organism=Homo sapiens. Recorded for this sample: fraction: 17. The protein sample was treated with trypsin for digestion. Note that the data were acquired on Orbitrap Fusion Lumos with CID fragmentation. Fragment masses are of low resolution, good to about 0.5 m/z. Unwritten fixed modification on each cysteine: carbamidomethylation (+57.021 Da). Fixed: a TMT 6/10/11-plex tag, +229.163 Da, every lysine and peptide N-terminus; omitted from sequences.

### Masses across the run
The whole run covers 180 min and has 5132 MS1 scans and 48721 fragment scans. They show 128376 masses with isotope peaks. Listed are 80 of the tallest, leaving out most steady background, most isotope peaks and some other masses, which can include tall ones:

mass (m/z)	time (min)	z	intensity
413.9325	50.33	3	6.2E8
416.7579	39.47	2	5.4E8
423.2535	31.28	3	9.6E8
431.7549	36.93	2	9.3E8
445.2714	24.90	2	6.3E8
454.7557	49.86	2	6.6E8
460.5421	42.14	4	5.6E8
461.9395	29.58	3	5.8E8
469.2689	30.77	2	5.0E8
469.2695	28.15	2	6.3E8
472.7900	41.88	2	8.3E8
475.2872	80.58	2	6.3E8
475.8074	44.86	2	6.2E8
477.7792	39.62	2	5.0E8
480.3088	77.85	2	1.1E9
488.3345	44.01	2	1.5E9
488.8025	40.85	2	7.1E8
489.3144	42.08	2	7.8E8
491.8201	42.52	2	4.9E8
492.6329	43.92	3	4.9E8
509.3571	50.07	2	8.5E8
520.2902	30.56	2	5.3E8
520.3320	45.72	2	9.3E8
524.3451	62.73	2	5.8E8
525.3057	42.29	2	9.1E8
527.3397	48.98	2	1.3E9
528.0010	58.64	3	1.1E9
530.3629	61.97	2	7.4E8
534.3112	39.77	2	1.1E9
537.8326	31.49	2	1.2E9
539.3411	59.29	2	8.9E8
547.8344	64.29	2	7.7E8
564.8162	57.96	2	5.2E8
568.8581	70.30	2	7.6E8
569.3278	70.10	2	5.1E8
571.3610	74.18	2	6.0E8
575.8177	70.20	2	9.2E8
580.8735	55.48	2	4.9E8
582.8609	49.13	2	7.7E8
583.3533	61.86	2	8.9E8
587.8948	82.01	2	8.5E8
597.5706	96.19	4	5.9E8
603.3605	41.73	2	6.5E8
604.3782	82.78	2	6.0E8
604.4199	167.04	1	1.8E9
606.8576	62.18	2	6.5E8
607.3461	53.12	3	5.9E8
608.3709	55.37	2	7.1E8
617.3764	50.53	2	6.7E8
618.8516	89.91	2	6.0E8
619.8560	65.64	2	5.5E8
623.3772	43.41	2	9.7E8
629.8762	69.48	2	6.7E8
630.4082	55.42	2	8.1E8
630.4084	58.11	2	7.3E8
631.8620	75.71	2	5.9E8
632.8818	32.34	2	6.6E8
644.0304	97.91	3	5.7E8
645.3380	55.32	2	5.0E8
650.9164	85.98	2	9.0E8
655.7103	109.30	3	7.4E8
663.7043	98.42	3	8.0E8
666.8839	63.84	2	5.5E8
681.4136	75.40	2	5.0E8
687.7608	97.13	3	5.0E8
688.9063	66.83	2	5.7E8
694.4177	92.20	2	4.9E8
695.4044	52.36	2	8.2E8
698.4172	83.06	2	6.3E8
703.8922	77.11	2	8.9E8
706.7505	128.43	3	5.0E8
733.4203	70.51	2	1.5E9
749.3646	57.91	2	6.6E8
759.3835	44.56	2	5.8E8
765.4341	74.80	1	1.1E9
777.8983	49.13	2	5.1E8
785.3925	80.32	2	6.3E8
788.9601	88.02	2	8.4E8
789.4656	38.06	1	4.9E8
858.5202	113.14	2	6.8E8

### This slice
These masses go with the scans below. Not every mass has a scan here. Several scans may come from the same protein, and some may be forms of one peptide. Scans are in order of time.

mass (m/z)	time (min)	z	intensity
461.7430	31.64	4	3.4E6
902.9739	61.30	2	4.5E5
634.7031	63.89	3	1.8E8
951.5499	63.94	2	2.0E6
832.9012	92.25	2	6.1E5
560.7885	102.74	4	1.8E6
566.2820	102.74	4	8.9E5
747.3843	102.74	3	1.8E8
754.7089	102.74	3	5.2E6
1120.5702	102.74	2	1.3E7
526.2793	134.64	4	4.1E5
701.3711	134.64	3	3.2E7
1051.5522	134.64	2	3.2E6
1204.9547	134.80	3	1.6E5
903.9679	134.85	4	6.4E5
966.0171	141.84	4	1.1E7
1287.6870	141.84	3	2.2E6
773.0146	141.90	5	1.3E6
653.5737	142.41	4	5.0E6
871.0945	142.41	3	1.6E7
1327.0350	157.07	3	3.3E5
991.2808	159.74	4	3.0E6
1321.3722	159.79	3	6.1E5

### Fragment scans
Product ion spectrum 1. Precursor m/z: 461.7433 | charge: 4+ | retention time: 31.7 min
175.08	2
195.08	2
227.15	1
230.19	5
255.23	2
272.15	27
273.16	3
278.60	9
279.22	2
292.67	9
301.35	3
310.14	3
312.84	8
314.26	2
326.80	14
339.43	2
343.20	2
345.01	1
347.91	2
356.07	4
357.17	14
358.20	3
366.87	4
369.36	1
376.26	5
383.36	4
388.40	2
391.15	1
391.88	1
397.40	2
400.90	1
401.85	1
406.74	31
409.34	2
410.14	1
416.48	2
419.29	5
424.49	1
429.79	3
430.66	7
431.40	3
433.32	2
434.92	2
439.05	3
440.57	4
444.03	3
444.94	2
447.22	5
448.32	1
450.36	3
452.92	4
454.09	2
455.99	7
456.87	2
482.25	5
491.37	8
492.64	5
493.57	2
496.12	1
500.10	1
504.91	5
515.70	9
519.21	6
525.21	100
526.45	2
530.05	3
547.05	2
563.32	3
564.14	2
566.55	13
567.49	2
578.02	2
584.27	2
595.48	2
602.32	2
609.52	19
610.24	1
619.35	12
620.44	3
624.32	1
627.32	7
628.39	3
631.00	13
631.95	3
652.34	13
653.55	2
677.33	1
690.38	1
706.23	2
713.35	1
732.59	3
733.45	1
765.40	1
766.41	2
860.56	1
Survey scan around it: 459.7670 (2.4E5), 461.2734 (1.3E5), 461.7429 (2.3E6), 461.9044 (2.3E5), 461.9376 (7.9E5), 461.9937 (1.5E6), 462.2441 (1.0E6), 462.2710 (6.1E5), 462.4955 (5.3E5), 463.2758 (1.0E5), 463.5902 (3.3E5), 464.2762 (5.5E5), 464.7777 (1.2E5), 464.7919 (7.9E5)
Top candidate: CGHEFKPEEPR [almost certain, 99%]
Source protein: Serine/threonine-protein kinase 11-interacting protein (STK11IP, Q8N1F8)
Peak labels: b9 3+ at 525.21 | b6 3+ at 406.74 | y2 at 272.15 | b6 2+ at 609.52 | b4 2+ at 357.17 | y8 2+ at 631.00 | y7 2+ at 566.55 | b3 2+ at 292.67 | y5 at 627.32 | b2 at 447.22 | a2 at 419.29 | y5 isotope at 628.39 | y5 2+ at 314.26 | y1 at 175.08 | b3 at 584.27 | b2 isotope at 448.32

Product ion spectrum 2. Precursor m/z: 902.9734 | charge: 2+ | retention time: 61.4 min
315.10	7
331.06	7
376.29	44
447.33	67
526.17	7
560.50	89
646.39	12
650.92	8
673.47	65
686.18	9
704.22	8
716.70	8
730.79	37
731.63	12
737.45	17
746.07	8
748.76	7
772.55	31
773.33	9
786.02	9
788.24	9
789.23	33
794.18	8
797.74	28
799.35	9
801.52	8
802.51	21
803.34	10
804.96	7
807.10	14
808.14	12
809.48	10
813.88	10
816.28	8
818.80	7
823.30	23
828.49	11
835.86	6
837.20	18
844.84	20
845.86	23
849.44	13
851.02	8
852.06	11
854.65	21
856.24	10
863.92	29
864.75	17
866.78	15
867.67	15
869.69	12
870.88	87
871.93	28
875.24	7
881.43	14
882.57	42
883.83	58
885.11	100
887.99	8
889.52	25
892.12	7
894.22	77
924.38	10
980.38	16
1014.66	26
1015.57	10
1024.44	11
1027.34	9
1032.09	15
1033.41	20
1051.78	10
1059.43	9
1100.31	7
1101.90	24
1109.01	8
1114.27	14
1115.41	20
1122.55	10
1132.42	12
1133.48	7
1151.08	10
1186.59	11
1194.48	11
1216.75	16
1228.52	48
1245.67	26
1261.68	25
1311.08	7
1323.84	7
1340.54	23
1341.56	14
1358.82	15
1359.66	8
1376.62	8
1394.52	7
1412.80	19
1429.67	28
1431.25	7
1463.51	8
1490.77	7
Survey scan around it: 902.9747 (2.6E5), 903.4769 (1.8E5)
Top candidate: not identified

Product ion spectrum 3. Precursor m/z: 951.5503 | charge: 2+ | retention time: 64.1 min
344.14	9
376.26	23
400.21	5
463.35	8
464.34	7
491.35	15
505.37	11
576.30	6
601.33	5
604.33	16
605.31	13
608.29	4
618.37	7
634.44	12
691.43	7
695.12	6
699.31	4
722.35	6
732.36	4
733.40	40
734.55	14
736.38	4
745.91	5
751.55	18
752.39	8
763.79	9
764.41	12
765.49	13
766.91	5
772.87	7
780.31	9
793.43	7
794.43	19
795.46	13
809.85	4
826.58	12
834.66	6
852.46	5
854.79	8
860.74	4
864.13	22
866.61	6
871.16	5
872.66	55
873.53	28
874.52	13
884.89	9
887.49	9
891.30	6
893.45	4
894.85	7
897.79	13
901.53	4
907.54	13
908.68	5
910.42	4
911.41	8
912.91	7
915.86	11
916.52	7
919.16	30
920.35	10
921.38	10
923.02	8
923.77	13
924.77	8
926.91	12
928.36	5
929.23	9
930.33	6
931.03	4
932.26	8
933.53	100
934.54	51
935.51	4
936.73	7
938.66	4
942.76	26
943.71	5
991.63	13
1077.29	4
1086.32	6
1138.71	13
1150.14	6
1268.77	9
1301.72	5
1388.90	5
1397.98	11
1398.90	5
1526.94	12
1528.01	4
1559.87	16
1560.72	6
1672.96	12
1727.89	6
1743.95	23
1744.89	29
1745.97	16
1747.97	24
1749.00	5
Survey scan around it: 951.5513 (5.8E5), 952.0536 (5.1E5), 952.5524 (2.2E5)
Top candidate: IGNSYFKEEK [almost certain, 99%]
Source protein: Stress-induced-phosphoprotein 1 (STIP1, P31948)
Peak labels: precursor-H2O 2+ at 942.76 | y1 at 376.26 | y9 at 1559.87 | y5 at 1138.71 | y4 at 991.63 | b5 at 764.41 | y3 at 634.44 | b9 at 1526.94 | b8 at 1397.98 | y2 at 505.37 | b7 at 1268.77 | b6 at 911.41 | y9 isotope at 1560.72 | y7 2+ at 695.12 | b2 at 400.21 | y7 at 1388.90 | y6 at 1301.72 | b4 at 601.33 | b8 isotope at 1398.90 | b6-H2O at 893.45 | b9 isotope at 1528.01

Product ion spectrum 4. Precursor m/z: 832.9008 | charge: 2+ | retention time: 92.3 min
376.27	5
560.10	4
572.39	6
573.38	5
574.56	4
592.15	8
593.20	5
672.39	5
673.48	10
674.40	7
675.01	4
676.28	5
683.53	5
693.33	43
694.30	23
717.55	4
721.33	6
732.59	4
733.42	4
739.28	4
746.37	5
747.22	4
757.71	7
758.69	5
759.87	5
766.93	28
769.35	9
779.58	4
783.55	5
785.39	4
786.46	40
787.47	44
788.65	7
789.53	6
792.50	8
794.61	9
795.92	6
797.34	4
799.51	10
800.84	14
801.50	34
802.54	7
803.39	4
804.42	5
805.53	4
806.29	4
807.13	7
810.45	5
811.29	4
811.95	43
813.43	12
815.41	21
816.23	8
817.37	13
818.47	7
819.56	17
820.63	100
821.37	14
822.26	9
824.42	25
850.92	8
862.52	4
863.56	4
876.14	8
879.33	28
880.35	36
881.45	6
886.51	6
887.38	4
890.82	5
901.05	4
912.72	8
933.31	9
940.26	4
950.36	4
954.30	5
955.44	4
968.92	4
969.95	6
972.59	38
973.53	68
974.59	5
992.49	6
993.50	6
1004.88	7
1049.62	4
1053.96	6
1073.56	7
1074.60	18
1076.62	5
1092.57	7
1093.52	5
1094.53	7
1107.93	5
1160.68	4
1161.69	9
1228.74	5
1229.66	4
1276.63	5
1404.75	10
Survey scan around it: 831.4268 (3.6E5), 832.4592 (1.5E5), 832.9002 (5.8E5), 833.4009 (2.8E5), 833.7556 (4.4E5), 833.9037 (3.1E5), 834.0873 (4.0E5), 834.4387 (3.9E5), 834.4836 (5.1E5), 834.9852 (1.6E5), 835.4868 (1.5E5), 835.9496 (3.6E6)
Top candidate: DNLTLWTSDQQD [almost certain, 98%]
Source protein: 14-3-3 protein gamma (YWHAG, P61981) (or a close relative)
Peak labels: y6 at 693.33 | b5 at 786.46 | b6 at 972.59 | y7 at 879.33 | y6 isotope at 694.30 | b4 at 673.48 | b5-NH3 at 769.35 | y5 at 592.15 | b7 at 1073.56 | b3 at 572.39 | y8 at 992.49 | y6-NH3 at 676.28 | b8 at 1160.68

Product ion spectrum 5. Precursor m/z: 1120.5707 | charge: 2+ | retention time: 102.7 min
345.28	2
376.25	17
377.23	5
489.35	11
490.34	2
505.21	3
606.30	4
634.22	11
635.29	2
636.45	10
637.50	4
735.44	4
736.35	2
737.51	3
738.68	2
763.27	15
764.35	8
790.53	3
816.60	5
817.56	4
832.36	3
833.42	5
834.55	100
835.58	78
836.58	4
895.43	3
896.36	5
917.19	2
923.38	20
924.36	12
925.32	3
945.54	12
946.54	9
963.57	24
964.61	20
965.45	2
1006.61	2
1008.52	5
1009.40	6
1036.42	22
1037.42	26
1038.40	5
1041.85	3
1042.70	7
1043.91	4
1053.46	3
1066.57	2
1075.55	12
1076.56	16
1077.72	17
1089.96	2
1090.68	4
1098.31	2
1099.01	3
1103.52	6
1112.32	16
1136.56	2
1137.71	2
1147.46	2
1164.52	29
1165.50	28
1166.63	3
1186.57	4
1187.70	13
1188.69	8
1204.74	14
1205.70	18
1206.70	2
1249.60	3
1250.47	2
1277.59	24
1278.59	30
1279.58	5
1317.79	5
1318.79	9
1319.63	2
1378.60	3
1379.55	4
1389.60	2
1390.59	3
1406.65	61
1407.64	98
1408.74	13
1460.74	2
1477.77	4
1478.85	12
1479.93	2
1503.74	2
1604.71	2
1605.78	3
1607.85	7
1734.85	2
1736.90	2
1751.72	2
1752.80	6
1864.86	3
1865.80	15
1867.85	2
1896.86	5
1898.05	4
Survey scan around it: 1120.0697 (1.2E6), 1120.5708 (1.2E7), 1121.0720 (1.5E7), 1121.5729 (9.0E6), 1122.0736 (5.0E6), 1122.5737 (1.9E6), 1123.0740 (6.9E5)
Top candidate: DCEECIQLEPTFIK [almost certain, 99%]
Source protein: Stress-induced-phosphoprotein 1 (STIP1, P31948)
Peak labels: y5 at 834.55 | b9 at 1406.65 | b7 at 1164.52 | y6 at 963.57 | b8 at 1277.59 | b6 at 1036.42 | b5 at 923.38 | y1 at 376.25 | y7 at 1076.56 | b4 at 763.27 | y8 at 1204.74 | y8-NH3 at 1187.70 | y6-H2O at 945.54 | b5 isotope at 924.36 | b3 at 634.22 | y2 at 489.35 | y3 at 636.45 | y8-NH3 isotope at 1188.69 | b4 isotope at 764.35 | y9 at 1317.79 | y5-H2O at 816.60 | y1 isotope at 377.23 | a6 at 1008.52 | y10 at 1477.77 | y3 isotope at 637.50 | a3 at 606.30 | a4 at 735.44 | b13 at 1864.86 | a8 at 1249.60 | b2 at 505.21 | y4 at 737.51 | a9 at 1378.60 | a5 at 895.43 | b9-NH3 at 1389.60 | b3 isotope at 635.29 | b1 at 345.28 | b12 at 1751.72 | b7-NH3 at 1147.46 | y2 isotope at 490.34 | b11 at 1604.71 | b10 at 1503.74

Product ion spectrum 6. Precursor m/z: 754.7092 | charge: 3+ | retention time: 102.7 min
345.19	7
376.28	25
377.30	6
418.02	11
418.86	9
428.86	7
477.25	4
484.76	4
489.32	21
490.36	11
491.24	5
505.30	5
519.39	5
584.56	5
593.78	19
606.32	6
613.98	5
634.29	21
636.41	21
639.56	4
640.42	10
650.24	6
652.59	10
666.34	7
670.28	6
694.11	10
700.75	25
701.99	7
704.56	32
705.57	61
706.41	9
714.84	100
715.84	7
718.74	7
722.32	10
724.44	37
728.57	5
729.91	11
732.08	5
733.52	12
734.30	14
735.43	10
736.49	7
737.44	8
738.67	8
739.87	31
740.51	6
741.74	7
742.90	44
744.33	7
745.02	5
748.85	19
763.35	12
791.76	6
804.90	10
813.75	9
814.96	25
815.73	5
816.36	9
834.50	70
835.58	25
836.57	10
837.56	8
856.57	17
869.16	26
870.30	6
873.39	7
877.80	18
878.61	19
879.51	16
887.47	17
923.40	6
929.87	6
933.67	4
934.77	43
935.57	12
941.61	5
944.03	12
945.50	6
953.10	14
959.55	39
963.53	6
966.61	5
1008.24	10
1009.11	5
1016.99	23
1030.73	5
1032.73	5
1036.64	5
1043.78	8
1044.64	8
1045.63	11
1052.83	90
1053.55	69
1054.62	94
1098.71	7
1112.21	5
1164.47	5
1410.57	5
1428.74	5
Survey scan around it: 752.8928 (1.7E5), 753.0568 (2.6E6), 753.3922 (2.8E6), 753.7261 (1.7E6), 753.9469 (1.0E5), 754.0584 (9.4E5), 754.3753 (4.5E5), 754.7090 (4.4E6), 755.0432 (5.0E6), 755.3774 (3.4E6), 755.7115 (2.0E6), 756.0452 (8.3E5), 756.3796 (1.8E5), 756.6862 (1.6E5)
Compared with scan 5, the neutral mass is about 21.98 Da heavier. Recurring here: that scan's b3, b5, b7, y1, y2, y3, y4 and y5. Shifted by that mass: scan 5's y7 to 1098.71.
Top candidate: DCEECIQLEPTFIK, carrying a sodium ion in place of a proton (+21.982 Da) at an undetermined site [highly likely, 90%]
Source protein: Stress-induced-phosphoprotein 1 (STIP1, P31948)
Peak labels: b9 2+ at 714.84 | y5 at 834.50 | b13-H2O 2+ at 934.77 | y13 2+ at 959.55 | y5 isotope at 835.58 | y1 at 376.28 | y11 2+ at 814.96 | y2 at 489.32 | y3 at 636.41 | b3 at 634.29 | precursor-H2O 3+ at 748.85 | b12-H2O 2+ at 878.61 | b12 2+ at 887.47 | b4 or b10 2+ at 763.35 | b13 2+ at 944.03 | y5 2+ at 418.02 | b11-H2O 2+ at 804.90 | b11 2+ at 813.75 | y4 at 737.44 | y7 at 1098.71 | b1 at 345.19 | a3 at 606.32 | y9 2+ at 670.28 | b5 at 923.40 | y1 isotope at 377.30 | y8 2+ at 613.98 | b7 at 1164.47 | b2 at 505.30 | b9-H2O at 1410.57 | a2 at 477.25

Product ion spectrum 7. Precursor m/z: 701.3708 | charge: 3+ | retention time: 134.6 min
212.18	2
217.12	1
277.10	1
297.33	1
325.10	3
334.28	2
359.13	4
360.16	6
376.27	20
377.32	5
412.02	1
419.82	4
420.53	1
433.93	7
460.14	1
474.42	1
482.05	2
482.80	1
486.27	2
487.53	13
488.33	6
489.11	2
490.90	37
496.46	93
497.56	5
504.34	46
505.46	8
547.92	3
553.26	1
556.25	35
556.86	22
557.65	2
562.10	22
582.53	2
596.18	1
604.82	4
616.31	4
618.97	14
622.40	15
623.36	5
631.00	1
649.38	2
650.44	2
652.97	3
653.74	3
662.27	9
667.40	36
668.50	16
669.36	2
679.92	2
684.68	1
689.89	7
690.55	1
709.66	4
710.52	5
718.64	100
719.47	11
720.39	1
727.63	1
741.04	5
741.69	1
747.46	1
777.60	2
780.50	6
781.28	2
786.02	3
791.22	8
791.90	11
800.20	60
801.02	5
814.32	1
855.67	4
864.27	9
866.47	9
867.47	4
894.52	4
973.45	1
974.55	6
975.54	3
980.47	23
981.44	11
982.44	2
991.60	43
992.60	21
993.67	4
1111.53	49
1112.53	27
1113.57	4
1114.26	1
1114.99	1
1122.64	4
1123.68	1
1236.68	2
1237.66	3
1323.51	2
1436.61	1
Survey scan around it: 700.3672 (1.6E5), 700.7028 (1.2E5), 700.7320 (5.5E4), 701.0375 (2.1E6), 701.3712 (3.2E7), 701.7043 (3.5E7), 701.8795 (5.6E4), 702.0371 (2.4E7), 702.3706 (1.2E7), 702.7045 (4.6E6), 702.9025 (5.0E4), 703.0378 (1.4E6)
Top candidate: FMNPFNMPNLYQK [almost certain, 99%]
Source protein: Stress-induced-phosphoprotein 1 (STIP1, P31948)
Peak labels: b10 2+ at 718.64 | y6 2+ at 496.46 | b11 2+ at 800.20 | b7 at 1111.53 | y2 at 504.34 | y6 at 991.60 | b6 2+ at 490.90 | y3 at 667.40 | b7 2+ at 556.25 | b7 isotope at 1112.53 | b6 at 980.47 | y7 2+ at 562.10 | y6 isotope at 992.60 | y1 at 376.27 | y3 isotope at 668.50 | b3 at 622.40 | y8 2+ at 618.97 | b6 isotope at 981.44 | b5 at 866.47 | b12 2+ at 864.27 | b9 2+ at 662.27 | y2 isotope at 505.46 | y4 at 780.50 | y6-NH3 at 974.55 | b3 isotope at 623.36 | y10 2+ at 741.04 | b8 2+ at 604.82 | b5 isotope at 867.47 | y5 at 894.52 | y7 at 1122.64 | b9-H2O 2+ at 652.97 | y6-NH3 isotope at 975.54 | y8 at 1236.68 | y7 isotope at 1123.68

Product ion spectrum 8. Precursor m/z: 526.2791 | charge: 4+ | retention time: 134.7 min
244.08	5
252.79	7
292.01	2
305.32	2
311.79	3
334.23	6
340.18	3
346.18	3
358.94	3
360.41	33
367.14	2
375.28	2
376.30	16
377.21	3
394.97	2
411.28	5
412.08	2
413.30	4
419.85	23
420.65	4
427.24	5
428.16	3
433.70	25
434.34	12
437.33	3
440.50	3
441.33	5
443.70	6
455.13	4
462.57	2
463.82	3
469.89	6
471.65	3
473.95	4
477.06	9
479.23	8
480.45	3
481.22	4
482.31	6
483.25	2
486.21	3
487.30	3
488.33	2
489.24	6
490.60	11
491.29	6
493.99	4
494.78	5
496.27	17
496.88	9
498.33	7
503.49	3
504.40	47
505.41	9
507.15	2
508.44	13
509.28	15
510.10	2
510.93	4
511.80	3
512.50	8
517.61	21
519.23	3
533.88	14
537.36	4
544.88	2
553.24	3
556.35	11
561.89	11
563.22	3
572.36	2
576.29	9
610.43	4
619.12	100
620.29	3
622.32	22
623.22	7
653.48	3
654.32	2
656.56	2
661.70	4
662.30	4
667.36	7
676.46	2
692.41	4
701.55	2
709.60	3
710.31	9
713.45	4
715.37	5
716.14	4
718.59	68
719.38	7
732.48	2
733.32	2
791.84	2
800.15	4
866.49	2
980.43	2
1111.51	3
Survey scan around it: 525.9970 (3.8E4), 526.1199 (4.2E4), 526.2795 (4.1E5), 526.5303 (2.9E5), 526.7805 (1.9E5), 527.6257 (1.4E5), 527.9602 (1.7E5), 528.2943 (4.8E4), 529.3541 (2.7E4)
Same neutral mass as scan 7, in a different charge state and at about the same time. The peaks in common include that scan's b7 2+, b10 2+, y1, y2, y3, y6 2+, y7 2+ and y8 2+.
Top candidate: FMNPFNMPNLYQK [almost certain, 99%]
Source protein: Stress-induced-phosphoprotein 1 (STIP1, P31948)
Peak labels: y8 2+ at 619.12 | b10 2+ at 718.59 | y2 at 504.40 | b4 2+ at 360.41 | b3 at 622.32 | y6 2+ at 496.27 | y1 at 376.30 | b2 at 508.44 | b7 2+ at 556.35 | y7 2+ at 561.89 | y2 isotope at 505.41 | b3 isotope at 623.22 | y3 at 667.36 | b7 at 1111.51 | b6 at 980.43 | b5 at 866.49

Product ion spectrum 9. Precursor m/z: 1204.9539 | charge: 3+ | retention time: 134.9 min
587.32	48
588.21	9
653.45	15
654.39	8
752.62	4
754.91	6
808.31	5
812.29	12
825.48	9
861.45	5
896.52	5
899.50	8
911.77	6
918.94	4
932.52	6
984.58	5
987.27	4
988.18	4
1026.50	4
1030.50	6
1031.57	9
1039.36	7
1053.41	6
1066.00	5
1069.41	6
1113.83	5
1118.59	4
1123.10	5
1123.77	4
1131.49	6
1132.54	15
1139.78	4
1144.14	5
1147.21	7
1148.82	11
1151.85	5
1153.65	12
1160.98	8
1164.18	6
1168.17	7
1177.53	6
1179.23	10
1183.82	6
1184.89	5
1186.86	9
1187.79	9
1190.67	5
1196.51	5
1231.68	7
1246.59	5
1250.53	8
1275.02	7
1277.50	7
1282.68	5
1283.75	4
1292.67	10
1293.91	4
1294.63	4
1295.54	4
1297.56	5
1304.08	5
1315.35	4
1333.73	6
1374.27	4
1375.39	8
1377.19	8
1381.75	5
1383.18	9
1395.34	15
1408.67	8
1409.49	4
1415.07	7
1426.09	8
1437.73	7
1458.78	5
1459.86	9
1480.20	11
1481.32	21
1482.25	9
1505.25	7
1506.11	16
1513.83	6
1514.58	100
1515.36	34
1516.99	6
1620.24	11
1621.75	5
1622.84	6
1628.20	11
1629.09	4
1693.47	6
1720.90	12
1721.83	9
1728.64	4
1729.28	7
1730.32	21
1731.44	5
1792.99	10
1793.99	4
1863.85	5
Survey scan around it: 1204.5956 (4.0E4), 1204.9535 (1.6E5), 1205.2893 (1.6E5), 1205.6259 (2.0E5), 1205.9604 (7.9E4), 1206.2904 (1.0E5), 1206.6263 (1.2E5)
Top candidate: ELDPTNMTYITNQAAVYFEKGDYNK [almost certain, 99%]
Source protein: Stress-induced-phosphoprotein 1 (STIP1, P31948)
Peak labels: b3 at 587.32 | y3 at 653.45 | y10 at 1720.90 | b12 2+ at 812.29 | y24 2+ at 1628.20 | y18 2+ at 1292.67 | b3 isotope at 588.21 | y5 at 825.48 | y10 isotope at 1721.83 | b6 at 899.50 | y3 isotope at 654.39 | b7 at 1030.50 | b12 at 1622.84 | b8 at 1131.49 | y22 2+ at 1513.83 | y8 at 1458.78 | y9 at 1621.75 | b9 at 1294.63

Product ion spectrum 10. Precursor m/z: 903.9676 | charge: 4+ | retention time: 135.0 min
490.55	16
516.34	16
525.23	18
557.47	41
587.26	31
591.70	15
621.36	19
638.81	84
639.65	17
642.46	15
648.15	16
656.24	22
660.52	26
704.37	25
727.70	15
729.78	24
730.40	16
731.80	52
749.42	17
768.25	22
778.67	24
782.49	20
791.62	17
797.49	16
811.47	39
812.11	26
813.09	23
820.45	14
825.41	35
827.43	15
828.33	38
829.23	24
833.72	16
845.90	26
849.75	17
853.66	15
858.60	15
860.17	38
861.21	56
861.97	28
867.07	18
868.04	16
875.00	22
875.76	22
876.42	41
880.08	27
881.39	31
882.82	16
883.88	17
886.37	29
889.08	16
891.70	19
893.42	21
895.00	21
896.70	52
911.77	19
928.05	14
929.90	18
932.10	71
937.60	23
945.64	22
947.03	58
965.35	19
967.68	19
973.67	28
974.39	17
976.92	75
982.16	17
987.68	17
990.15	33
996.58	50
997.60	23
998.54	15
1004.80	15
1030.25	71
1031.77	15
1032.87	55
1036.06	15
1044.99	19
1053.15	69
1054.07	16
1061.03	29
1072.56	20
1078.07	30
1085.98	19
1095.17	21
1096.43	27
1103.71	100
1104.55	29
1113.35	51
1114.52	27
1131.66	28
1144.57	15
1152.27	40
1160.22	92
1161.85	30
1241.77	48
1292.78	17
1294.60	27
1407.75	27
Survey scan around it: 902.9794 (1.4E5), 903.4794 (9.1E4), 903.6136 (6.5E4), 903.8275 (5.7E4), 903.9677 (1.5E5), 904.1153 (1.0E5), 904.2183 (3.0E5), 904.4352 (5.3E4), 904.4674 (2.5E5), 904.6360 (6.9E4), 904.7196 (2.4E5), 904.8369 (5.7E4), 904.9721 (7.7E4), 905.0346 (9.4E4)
The same neutral mass as scan 9, at another charge and at about the same time. Shared peaks include scan 9's b3, b8, b9, b12 2+ and y5.
Top candidate: ELDPTNMTYITNQAAVYFEKGDYNK [almost certain, 99%]
Source protein: Stress-induced-phosphoprotein 1 (STIP1, P31948)
Peak labels: y15 2+ at 1103.71 | y16 2+ at 1160.22 | y12 2+ at 932.10 | y14 2+ at 1053.15 | b15 2+ at 947.03 | y11 2+ at 896.70 | y17 2+ at 1241.77 | b13 2+ at 876.42 | y17 3+ at 828.33 | y5 at 825.41 | b3 at 587.26 | b6-H2O at 881.39 | b17 2+ at 1078.07 | b8 at 1131.66 | b9 at 1294.60 | b10 at 1407.75 | b12 2+ at 812.11 | y4 at 768.25

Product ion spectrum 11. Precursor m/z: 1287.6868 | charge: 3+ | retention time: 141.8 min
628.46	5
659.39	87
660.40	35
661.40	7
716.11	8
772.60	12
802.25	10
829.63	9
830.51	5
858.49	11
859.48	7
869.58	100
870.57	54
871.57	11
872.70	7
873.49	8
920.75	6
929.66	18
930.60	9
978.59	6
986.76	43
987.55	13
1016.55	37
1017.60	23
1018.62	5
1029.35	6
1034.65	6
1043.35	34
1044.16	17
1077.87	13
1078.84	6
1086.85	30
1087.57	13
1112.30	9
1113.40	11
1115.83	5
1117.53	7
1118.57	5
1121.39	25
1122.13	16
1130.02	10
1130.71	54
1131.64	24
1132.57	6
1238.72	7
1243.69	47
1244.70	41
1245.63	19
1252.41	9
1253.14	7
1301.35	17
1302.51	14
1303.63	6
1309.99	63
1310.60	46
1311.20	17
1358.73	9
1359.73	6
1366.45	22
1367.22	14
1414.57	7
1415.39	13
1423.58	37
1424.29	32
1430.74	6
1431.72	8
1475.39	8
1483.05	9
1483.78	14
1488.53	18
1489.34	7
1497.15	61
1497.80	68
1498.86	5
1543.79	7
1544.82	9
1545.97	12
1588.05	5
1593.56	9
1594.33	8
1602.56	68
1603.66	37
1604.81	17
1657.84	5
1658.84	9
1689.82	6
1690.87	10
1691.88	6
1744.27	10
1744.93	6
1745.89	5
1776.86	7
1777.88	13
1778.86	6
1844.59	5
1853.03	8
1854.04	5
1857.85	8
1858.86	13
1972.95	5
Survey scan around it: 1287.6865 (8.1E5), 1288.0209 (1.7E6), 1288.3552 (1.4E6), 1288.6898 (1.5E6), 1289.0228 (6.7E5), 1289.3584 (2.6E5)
Top candidate: RLETEASTGQQLNSLNLSSPFDLNFPLPGEK [almost certain, 99%]
Source protein: Mini-chromosome maintenance complex-binding protein (MCMBP, Q9BTE3)
Peak labels: y6 at 869.58 | y4 at 659.39 | b22 2+ at 1309.99 | b25 2+ at 1497.15 | y6 isotope at 870.57 | y8 at 1130.71 | y9 at 1243.69 | b16 2+ at 986.76 | y9 isotope at 1244.70 | y24 2+ or b24 2+ at 1423.58 | y7 or b7 at 1016.55 | y4 isotope at 660.40 | b17 2+ at 1043.35 | b18 2+ at 1086.85 | y8 isotope at 1131.64 | b23 2+ at 1366.45 | b15 2+ or b6 at 929.66 | b12 2+ or y5 at 772.60 | b5 at 858.49 | b19 2+ at 1130.02 | y10 at 1358.73 | b13 2+ at 829.63 | b21 2+ at 1252.41 | b15 at 1857.85 | b11 2+ at 716.11 | y14 at 1776.86 | b5 isotope at 859.48 | b8 at 1117.53 | b12 at 1543.79 | b14 at 1744.93 | y10 isotope at 1359.73 | b11 at 1430.74 | y13 at 1689.82 | b14 isotope at 1745.89 | b13 at 1657.84 | b8 isotope at 1118.57 | b3 at 628.46

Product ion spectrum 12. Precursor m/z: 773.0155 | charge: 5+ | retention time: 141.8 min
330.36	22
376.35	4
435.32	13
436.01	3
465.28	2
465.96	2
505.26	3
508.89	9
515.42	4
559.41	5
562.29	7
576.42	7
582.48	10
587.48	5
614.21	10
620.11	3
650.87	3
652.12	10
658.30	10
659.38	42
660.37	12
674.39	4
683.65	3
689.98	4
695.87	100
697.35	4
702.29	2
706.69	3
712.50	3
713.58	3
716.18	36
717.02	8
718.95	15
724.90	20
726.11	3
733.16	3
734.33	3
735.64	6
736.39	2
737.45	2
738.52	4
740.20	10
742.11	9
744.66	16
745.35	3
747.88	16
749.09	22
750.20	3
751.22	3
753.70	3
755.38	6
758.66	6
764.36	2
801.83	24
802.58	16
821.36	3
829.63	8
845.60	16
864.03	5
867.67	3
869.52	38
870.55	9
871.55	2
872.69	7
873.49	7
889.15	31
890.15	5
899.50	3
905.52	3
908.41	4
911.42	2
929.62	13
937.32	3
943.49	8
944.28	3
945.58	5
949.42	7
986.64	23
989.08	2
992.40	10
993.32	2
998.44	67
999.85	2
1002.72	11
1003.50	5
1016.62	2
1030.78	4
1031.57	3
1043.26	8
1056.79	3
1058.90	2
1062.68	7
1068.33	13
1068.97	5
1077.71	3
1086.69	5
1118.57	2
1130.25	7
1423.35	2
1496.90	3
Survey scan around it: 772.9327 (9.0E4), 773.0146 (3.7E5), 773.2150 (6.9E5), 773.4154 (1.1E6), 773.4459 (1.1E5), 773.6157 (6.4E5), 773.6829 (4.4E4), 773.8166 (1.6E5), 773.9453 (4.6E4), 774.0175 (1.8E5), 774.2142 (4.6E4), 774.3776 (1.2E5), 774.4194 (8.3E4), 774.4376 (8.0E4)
Same neutral mass as scan 11, at another charge and at about the same time. Shared peaks include that scan's b11 2+, b16 2+, b17 2+, b18 2+, b19 2+, b25 2+, y4 and y6.
Top candidate: RLETEASTGQQLNSLNLSSPFDLNFPLPGEK [almost certain, 99%]
Source protein: Mini-chromosome maintenance complex-binding protein (MCMBP, Q9BTE3)
Peak labels: y4 at 659.38 | y6 at 869.52 | b11 2+ at 716.18 | y14 2+ at 889.15 | y12 2+ at 801.83 | b16 2+ at 986.64 | y4 2+ at 330.36 | y13 2+ at 845.60 | b15 2+ or b6 at 929.62 | y6 2+ at 435.32 | y4 isotope at 660.37 | y16 2+ at 1002.72 | b10 2+ at 652.12 | y6 isotope at 870.55 | b7 2+ or y7 2+ at 508.89 | b17 2+ at 1043.26 | b19 2+ at 1130.25 | y3 at 562.29 | b18 2+ at 1086.69 | y15 2+ at 945.58 | y1 at 376.35 | b25 2+ at 1496.90 | y2 at 505.26

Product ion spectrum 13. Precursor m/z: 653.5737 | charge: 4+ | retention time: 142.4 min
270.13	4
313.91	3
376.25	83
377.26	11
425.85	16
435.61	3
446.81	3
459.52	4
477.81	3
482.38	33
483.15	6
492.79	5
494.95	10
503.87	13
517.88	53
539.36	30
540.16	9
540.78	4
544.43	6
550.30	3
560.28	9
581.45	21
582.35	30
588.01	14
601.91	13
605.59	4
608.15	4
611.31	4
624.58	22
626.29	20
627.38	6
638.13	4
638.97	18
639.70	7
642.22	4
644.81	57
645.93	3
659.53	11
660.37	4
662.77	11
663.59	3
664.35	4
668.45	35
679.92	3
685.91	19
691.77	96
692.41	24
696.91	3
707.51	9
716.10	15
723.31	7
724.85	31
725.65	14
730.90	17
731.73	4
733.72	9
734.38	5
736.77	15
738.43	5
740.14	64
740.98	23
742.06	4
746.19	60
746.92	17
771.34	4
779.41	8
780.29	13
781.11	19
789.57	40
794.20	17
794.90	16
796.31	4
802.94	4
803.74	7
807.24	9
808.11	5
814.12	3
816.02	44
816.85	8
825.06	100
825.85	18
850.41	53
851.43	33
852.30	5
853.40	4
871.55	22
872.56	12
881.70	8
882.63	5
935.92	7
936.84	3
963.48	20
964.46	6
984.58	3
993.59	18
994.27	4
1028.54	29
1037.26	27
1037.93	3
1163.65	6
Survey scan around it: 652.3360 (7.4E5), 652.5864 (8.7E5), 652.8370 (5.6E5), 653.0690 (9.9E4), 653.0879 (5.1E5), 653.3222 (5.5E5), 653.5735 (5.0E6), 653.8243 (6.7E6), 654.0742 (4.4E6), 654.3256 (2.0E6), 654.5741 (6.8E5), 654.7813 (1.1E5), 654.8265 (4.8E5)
Top candidate: TAFDDAIAELDTLNEDSYK + a sodium ion in place of a proton (+21.982 Da) (site open) [highly likely, 90%]
Source protein: 14-3-3 protein gamma (YWHAG, P61981)
Peak labels: y12 2+ at 825.06 | y1 at 376.25 | b8 2+ at 517.88 | b6 at 850.41 | y11 2+ at 789.57 | y9 2+ at 668.45 | b6 isotope at 851.43 | b7 2+ at 482.38 | y10 2+ at 724.85 | b9 2+ at 582.35 | y2 at 539.36 | b17 2+ at 1037.26 | b7 at 963.48 | y3 at 626.29 | b16 2+ at 993.59 | b10 2+ at 638.97 | b12 2+ at 746.92 | b6 2+ at 425.85 | y6 2+ at 503.87 | y1 isotope at 377.26 | y7 2+ at 560.28 | b5 at 779.41 | b15 2+ at 935.92 | b7 isotope at 964.46 | y3 isotope at 627.38 | b9 at 1163.65 | b4 at 664.35 | y2 2+ at 270.13

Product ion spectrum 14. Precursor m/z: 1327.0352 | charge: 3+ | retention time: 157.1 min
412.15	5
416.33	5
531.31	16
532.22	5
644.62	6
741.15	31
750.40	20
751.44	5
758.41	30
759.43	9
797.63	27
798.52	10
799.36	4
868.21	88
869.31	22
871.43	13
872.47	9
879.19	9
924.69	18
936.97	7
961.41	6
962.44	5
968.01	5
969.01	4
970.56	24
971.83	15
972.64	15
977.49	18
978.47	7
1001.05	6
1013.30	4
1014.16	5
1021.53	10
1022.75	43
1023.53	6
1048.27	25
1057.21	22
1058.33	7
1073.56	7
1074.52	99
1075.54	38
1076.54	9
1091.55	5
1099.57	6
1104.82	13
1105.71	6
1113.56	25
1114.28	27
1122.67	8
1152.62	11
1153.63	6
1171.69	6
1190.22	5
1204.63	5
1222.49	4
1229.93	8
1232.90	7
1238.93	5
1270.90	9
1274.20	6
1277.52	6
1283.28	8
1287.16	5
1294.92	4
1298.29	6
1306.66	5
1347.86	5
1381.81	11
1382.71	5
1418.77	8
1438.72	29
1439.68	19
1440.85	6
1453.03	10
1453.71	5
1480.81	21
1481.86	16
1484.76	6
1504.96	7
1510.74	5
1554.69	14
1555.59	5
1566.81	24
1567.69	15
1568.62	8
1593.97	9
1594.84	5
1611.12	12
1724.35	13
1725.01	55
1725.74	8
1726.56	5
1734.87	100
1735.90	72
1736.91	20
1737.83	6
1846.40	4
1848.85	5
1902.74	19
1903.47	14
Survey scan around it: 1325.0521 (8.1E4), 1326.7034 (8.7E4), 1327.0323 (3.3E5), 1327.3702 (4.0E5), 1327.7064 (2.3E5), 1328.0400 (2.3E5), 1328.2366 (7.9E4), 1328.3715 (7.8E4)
Top candidate: FM(ox)PEPNLPPLVLYDATSLPAGADPQQVINIDQIR at M+1 [highly likely, 85%] or FMP(ox)EPNLPPLVLYDATSLPAGADPQQVINIDQIR at M+1 [less likely, 5%]
The peaks do not settle the modification site.
Source protein: Glutamyl-tRNA(Gln) amidotransferase subunit B, mitochondrial (GATB, O75879)
Peak labels, taking the likeliest candidate: y16 at 1734.87 | b7 at 1074.52 | y16 2+ at 868.21 | y16 isotope at 1735.90 | b16 2+ at 1022.75 | b7 isotope at 1075.54 | b11 2+ at 741.15 | y6 at 758.41 | y12 at 1438.72 | b12 2+ at 797.63 | b18-H2O 2+ at 1113.56 | y14 at 1566.81 | y8 at 970.56 | b17-H2O 2+ at 1057.21 | b11 at 1480.81 | b4 at 750.40 | b33 2+ at 1902.74 | y12 isotope at 1439.68 | y17 2+ at 924.69 | y4 at 531.31 | b11 isotope at 1481.86 | y14 isotope at 1567.69 | b27 2+ at 1554.69 | y7 at 871.43 | b30 2+ at 1724.35 | b28 2+ at 1611.12 | b10 at 1381.81 | y27 2+ at 1453.03 | y6 isotope at 759.43 | b13 2+ at 879.19 | b12 at 1593.97 | y7 isotope at 872.47 | b22 2+ at 1270.90 | b18 2+ at 1122.67 | b26 2+ at 1504.96 | b6 at 961.41 | b8 at 1171.69 | y11-NH3 at 1306.66 | y18 2+ at 968.01 | b12 isotope at 1594.84 | b6 isotope at 962.44 | y4 isotope at 532.22 | y3 at 416.33 | b10 isotope at 1382.71 | b4 isotope at 751.44

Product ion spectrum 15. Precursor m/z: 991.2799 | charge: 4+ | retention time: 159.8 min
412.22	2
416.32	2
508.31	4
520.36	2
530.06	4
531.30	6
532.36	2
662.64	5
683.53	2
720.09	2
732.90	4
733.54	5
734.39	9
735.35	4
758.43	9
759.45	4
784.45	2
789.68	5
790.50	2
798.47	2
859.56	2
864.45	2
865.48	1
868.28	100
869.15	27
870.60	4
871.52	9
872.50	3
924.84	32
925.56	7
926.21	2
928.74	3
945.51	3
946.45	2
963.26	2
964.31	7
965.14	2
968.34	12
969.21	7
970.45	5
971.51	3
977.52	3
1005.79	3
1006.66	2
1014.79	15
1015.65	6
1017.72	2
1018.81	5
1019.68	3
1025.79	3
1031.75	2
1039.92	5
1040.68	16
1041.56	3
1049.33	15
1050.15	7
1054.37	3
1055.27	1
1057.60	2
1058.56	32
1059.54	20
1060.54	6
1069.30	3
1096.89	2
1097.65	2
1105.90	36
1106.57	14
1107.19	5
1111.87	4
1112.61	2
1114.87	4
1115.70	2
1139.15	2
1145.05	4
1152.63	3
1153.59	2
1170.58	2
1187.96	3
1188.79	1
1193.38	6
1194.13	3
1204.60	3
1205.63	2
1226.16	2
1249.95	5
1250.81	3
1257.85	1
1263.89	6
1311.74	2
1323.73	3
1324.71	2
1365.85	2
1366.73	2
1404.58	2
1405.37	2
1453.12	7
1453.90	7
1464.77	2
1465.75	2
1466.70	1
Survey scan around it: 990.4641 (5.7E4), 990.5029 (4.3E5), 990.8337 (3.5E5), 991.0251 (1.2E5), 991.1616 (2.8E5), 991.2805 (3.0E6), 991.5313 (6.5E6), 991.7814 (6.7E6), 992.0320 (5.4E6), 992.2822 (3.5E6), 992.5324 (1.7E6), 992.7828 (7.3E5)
Top candidate: FMPEPNLPPLVLYDATSLPAGADPQQVINIDQIR [almost certain, 99%]
Source protein: Glutamyl-tRNA(Gln) amidotransferase subunit B, mitochondrial (GATB, O75879)
Peak labels: y16 2+ at 868.28 | b18-H2O 2+ at 1105.90 | b7 at 1058.56 | y17 2+ at 924.84 | b7 isotope at 1059.54 | b7-H2O at 1040.68 | b17-H2O 2+ at 1049.33 | b16 2+ at 1014.79 | y18 2+ at 968.34 | y6 at 758.43 | y7 at 871.52 | b4 at 734.39 | y4 at 531.30 | b2 at 508.31 | y6 isotope at 759.45 | b4 isotope at 735.35 | b6 at 945.51 | y7 isotope at 872.50 | y11 at 1323.73 | y11 isotope at 1324.71 | b11 at 1464.77 | b6 isotope at 946.45 | y4 isotope at 532.36

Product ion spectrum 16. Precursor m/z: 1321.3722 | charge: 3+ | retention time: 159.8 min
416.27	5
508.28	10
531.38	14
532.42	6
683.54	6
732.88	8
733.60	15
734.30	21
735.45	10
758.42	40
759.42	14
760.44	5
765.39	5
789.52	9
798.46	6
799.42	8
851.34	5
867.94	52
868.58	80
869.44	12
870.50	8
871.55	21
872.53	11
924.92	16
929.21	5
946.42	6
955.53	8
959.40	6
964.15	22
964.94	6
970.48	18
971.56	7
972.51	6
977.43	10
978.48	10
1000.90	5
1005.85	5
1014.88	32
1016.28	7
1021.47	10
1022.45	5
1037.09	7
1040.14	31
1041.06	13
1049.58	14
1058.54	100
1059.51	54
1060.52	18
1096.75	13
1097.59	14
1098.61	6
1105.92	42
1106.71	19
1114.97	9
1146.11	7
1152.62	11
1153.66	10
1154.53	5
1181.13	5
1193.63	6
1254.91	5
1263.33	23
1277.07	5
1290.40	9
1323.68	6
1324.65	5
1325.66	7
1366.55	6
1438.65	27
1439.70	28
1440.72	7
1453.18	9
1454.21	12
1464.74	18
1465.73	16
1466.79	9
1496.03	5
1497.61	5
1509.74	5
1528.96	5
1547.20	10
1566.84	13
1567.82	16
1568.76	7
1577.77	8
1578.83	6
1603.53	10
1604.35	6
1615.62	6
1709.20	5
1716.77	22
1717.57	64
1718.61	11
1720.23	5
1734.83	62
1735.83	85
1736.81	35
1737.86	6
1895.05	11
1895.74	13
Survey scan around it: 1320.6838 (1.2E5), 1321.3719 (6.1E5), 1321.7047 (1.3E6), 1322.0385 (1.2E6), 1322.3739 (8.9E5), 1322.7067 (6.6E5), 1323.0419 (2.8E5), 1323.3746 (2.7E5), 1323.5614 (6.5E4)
The same neutral mass as scan 15, in a different charge state and at about the same time. The peaks in common include scan 15's b4, b7, b11, y6, y7, y11, y16 2+ and y17 2+.
Top candidate: FMPEPNLPPLVLYDATSLPAGADPQQVINIDQIR [almost certain, 99%]
Source protein: Glutamyl-tRNA(Gln) amidotransferase subunit B, mitochondrial (GATB, O75879)
Peak labels: b7 at 1058.54 | y16 at 1734.83 | b7 isotope at 1059.51 | y16 2+ at 867.94 | y6 at 758.42 | y12 isotope at 1439.70 | y12 at 1438.65 | y16-H2O or b30 2+ at 1716.77 | b15 2+ at 964.15 | b4 at 734.30 | y7 at 871.55 | b11 at 1464.74 | y8 at 970.48 | b11 isotope at 1465.73 | y14 isotope at 1567.82 | y17 2+ at 924.92 | y6 isotope at 759.42 | y14 at 1566.84 | y7 isotope at 872.53 | b4 isotope at 735.45 | b2 at 508.28 | b18 2+ at 1114.97 | b12 2+ at 789.52 | y27 2+ at 1453.18 | b12 at 1577.77 | b11 2+ at 732.88 | y8 isotope at 971.56 | b12 isotope at 1578.83 | y11 at 1323.68 | y11 isotope at 1324.65 | y3 at 416.27 | y13 at 1509.74

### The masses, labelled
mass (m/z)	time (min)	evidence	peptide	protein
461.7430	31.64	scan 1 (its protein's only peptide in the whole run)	CGHEFKPEEPR	STK11IP (rests on one peptide)
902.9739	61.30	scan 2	no label	-
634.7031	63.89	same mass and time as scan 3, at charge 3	IGNSYFKEEK	STIP1
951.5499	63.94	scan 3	IGNSYFKEEK	STIP1
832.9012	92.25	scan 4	DNLTLWTSDQQD	YWHAG (or a close relative)
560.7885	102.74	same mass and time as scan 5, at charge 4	DCEECIQLEPTFIK	STIP1
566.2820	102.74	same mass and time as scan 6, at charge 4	DCEECIQLEPTFIK and a sodium ion in place of a proton (+21.982 Da), position not fixed by the fragments	STIP1
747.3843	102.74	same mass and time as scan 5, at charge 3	DCEECIQLEPTFIK	STIP1
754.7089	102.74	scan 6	DCEECIQLEPTFIK, carrying a sodium ion in place of a proton (+21.982 Da) at an undetermined site	STIP1
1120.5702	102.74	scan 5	DCEECIQLEPTFIK	STIP1
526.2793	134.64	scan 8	FMNPFNMPNLYQK	STIP1
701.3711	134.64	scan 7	FMNPFNMPNLYQK	STIP1
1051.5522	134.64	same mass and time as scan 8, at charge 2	FMNPFNMPNLYQK	STIP1
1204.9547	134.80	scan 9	ELDPTNMTYITNQAAVYFEKGDYNK	STIP1
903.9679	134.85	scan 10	ELDPTNMTYITNQAAVYFEKGDYNK	STIP1
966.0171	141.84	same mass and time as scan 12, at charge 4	RLETEASTGQQLNSLNLSSPFDLNFPLPGEK	MCMBP
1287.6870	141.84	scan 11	RLETEASTGQQLNSLNLSSPFDLNFPLPGEK	MCMBP
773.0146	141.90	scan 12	RLETEASTGQQLNSLNLSSPFDLNFPLPGEK	MCMBP
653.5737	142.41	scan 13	TAFDDAIAELDTLNEDSYK, carrying a sodium ion in place of a proton (+21.982 Da) at an undetermined site	YWHAG
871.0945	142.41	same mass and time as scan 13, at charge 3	TAFDDAIAELDTLNEDSYK with a sodium ion in place of a proton (+21.982 Da); the site is not settled	YWHAG
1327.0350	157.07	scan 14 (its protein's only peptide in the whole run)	FM(ox)PEPNLPPLVLYDATSLPAGADPQQVINIDQIR at M+1 (site uncertain)	GATB (rests on one peptide)
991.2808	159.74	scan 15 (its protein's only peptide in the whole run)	FMPEPNLPPLVLYDATSLPAGADPQQVINIDQIR	GATB (rests on one peptide)
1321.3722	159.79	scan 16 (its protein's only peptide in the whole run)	FMPEPNLPPLVLYDATSLPAGADPQQVINIDQIR	GATB (rests on one peptide)

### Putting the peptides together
- Scans 3, 5, 6, 7, 8, 9 and 10: 4 peptides of Stress-induced-phosphoprotein 1 (STIP1, P31948). These scans cover residues 124-136, 253-277, 306-315 and 416-429 of its 543 residues.
- Scans 4 and 13: 2 peptides of 14-3-3 protein gamma (YWHAG, P61981). These scans cover residues 199-217 and 228-239 of its 247 residues. 1 of the peptides could also come from a close relative.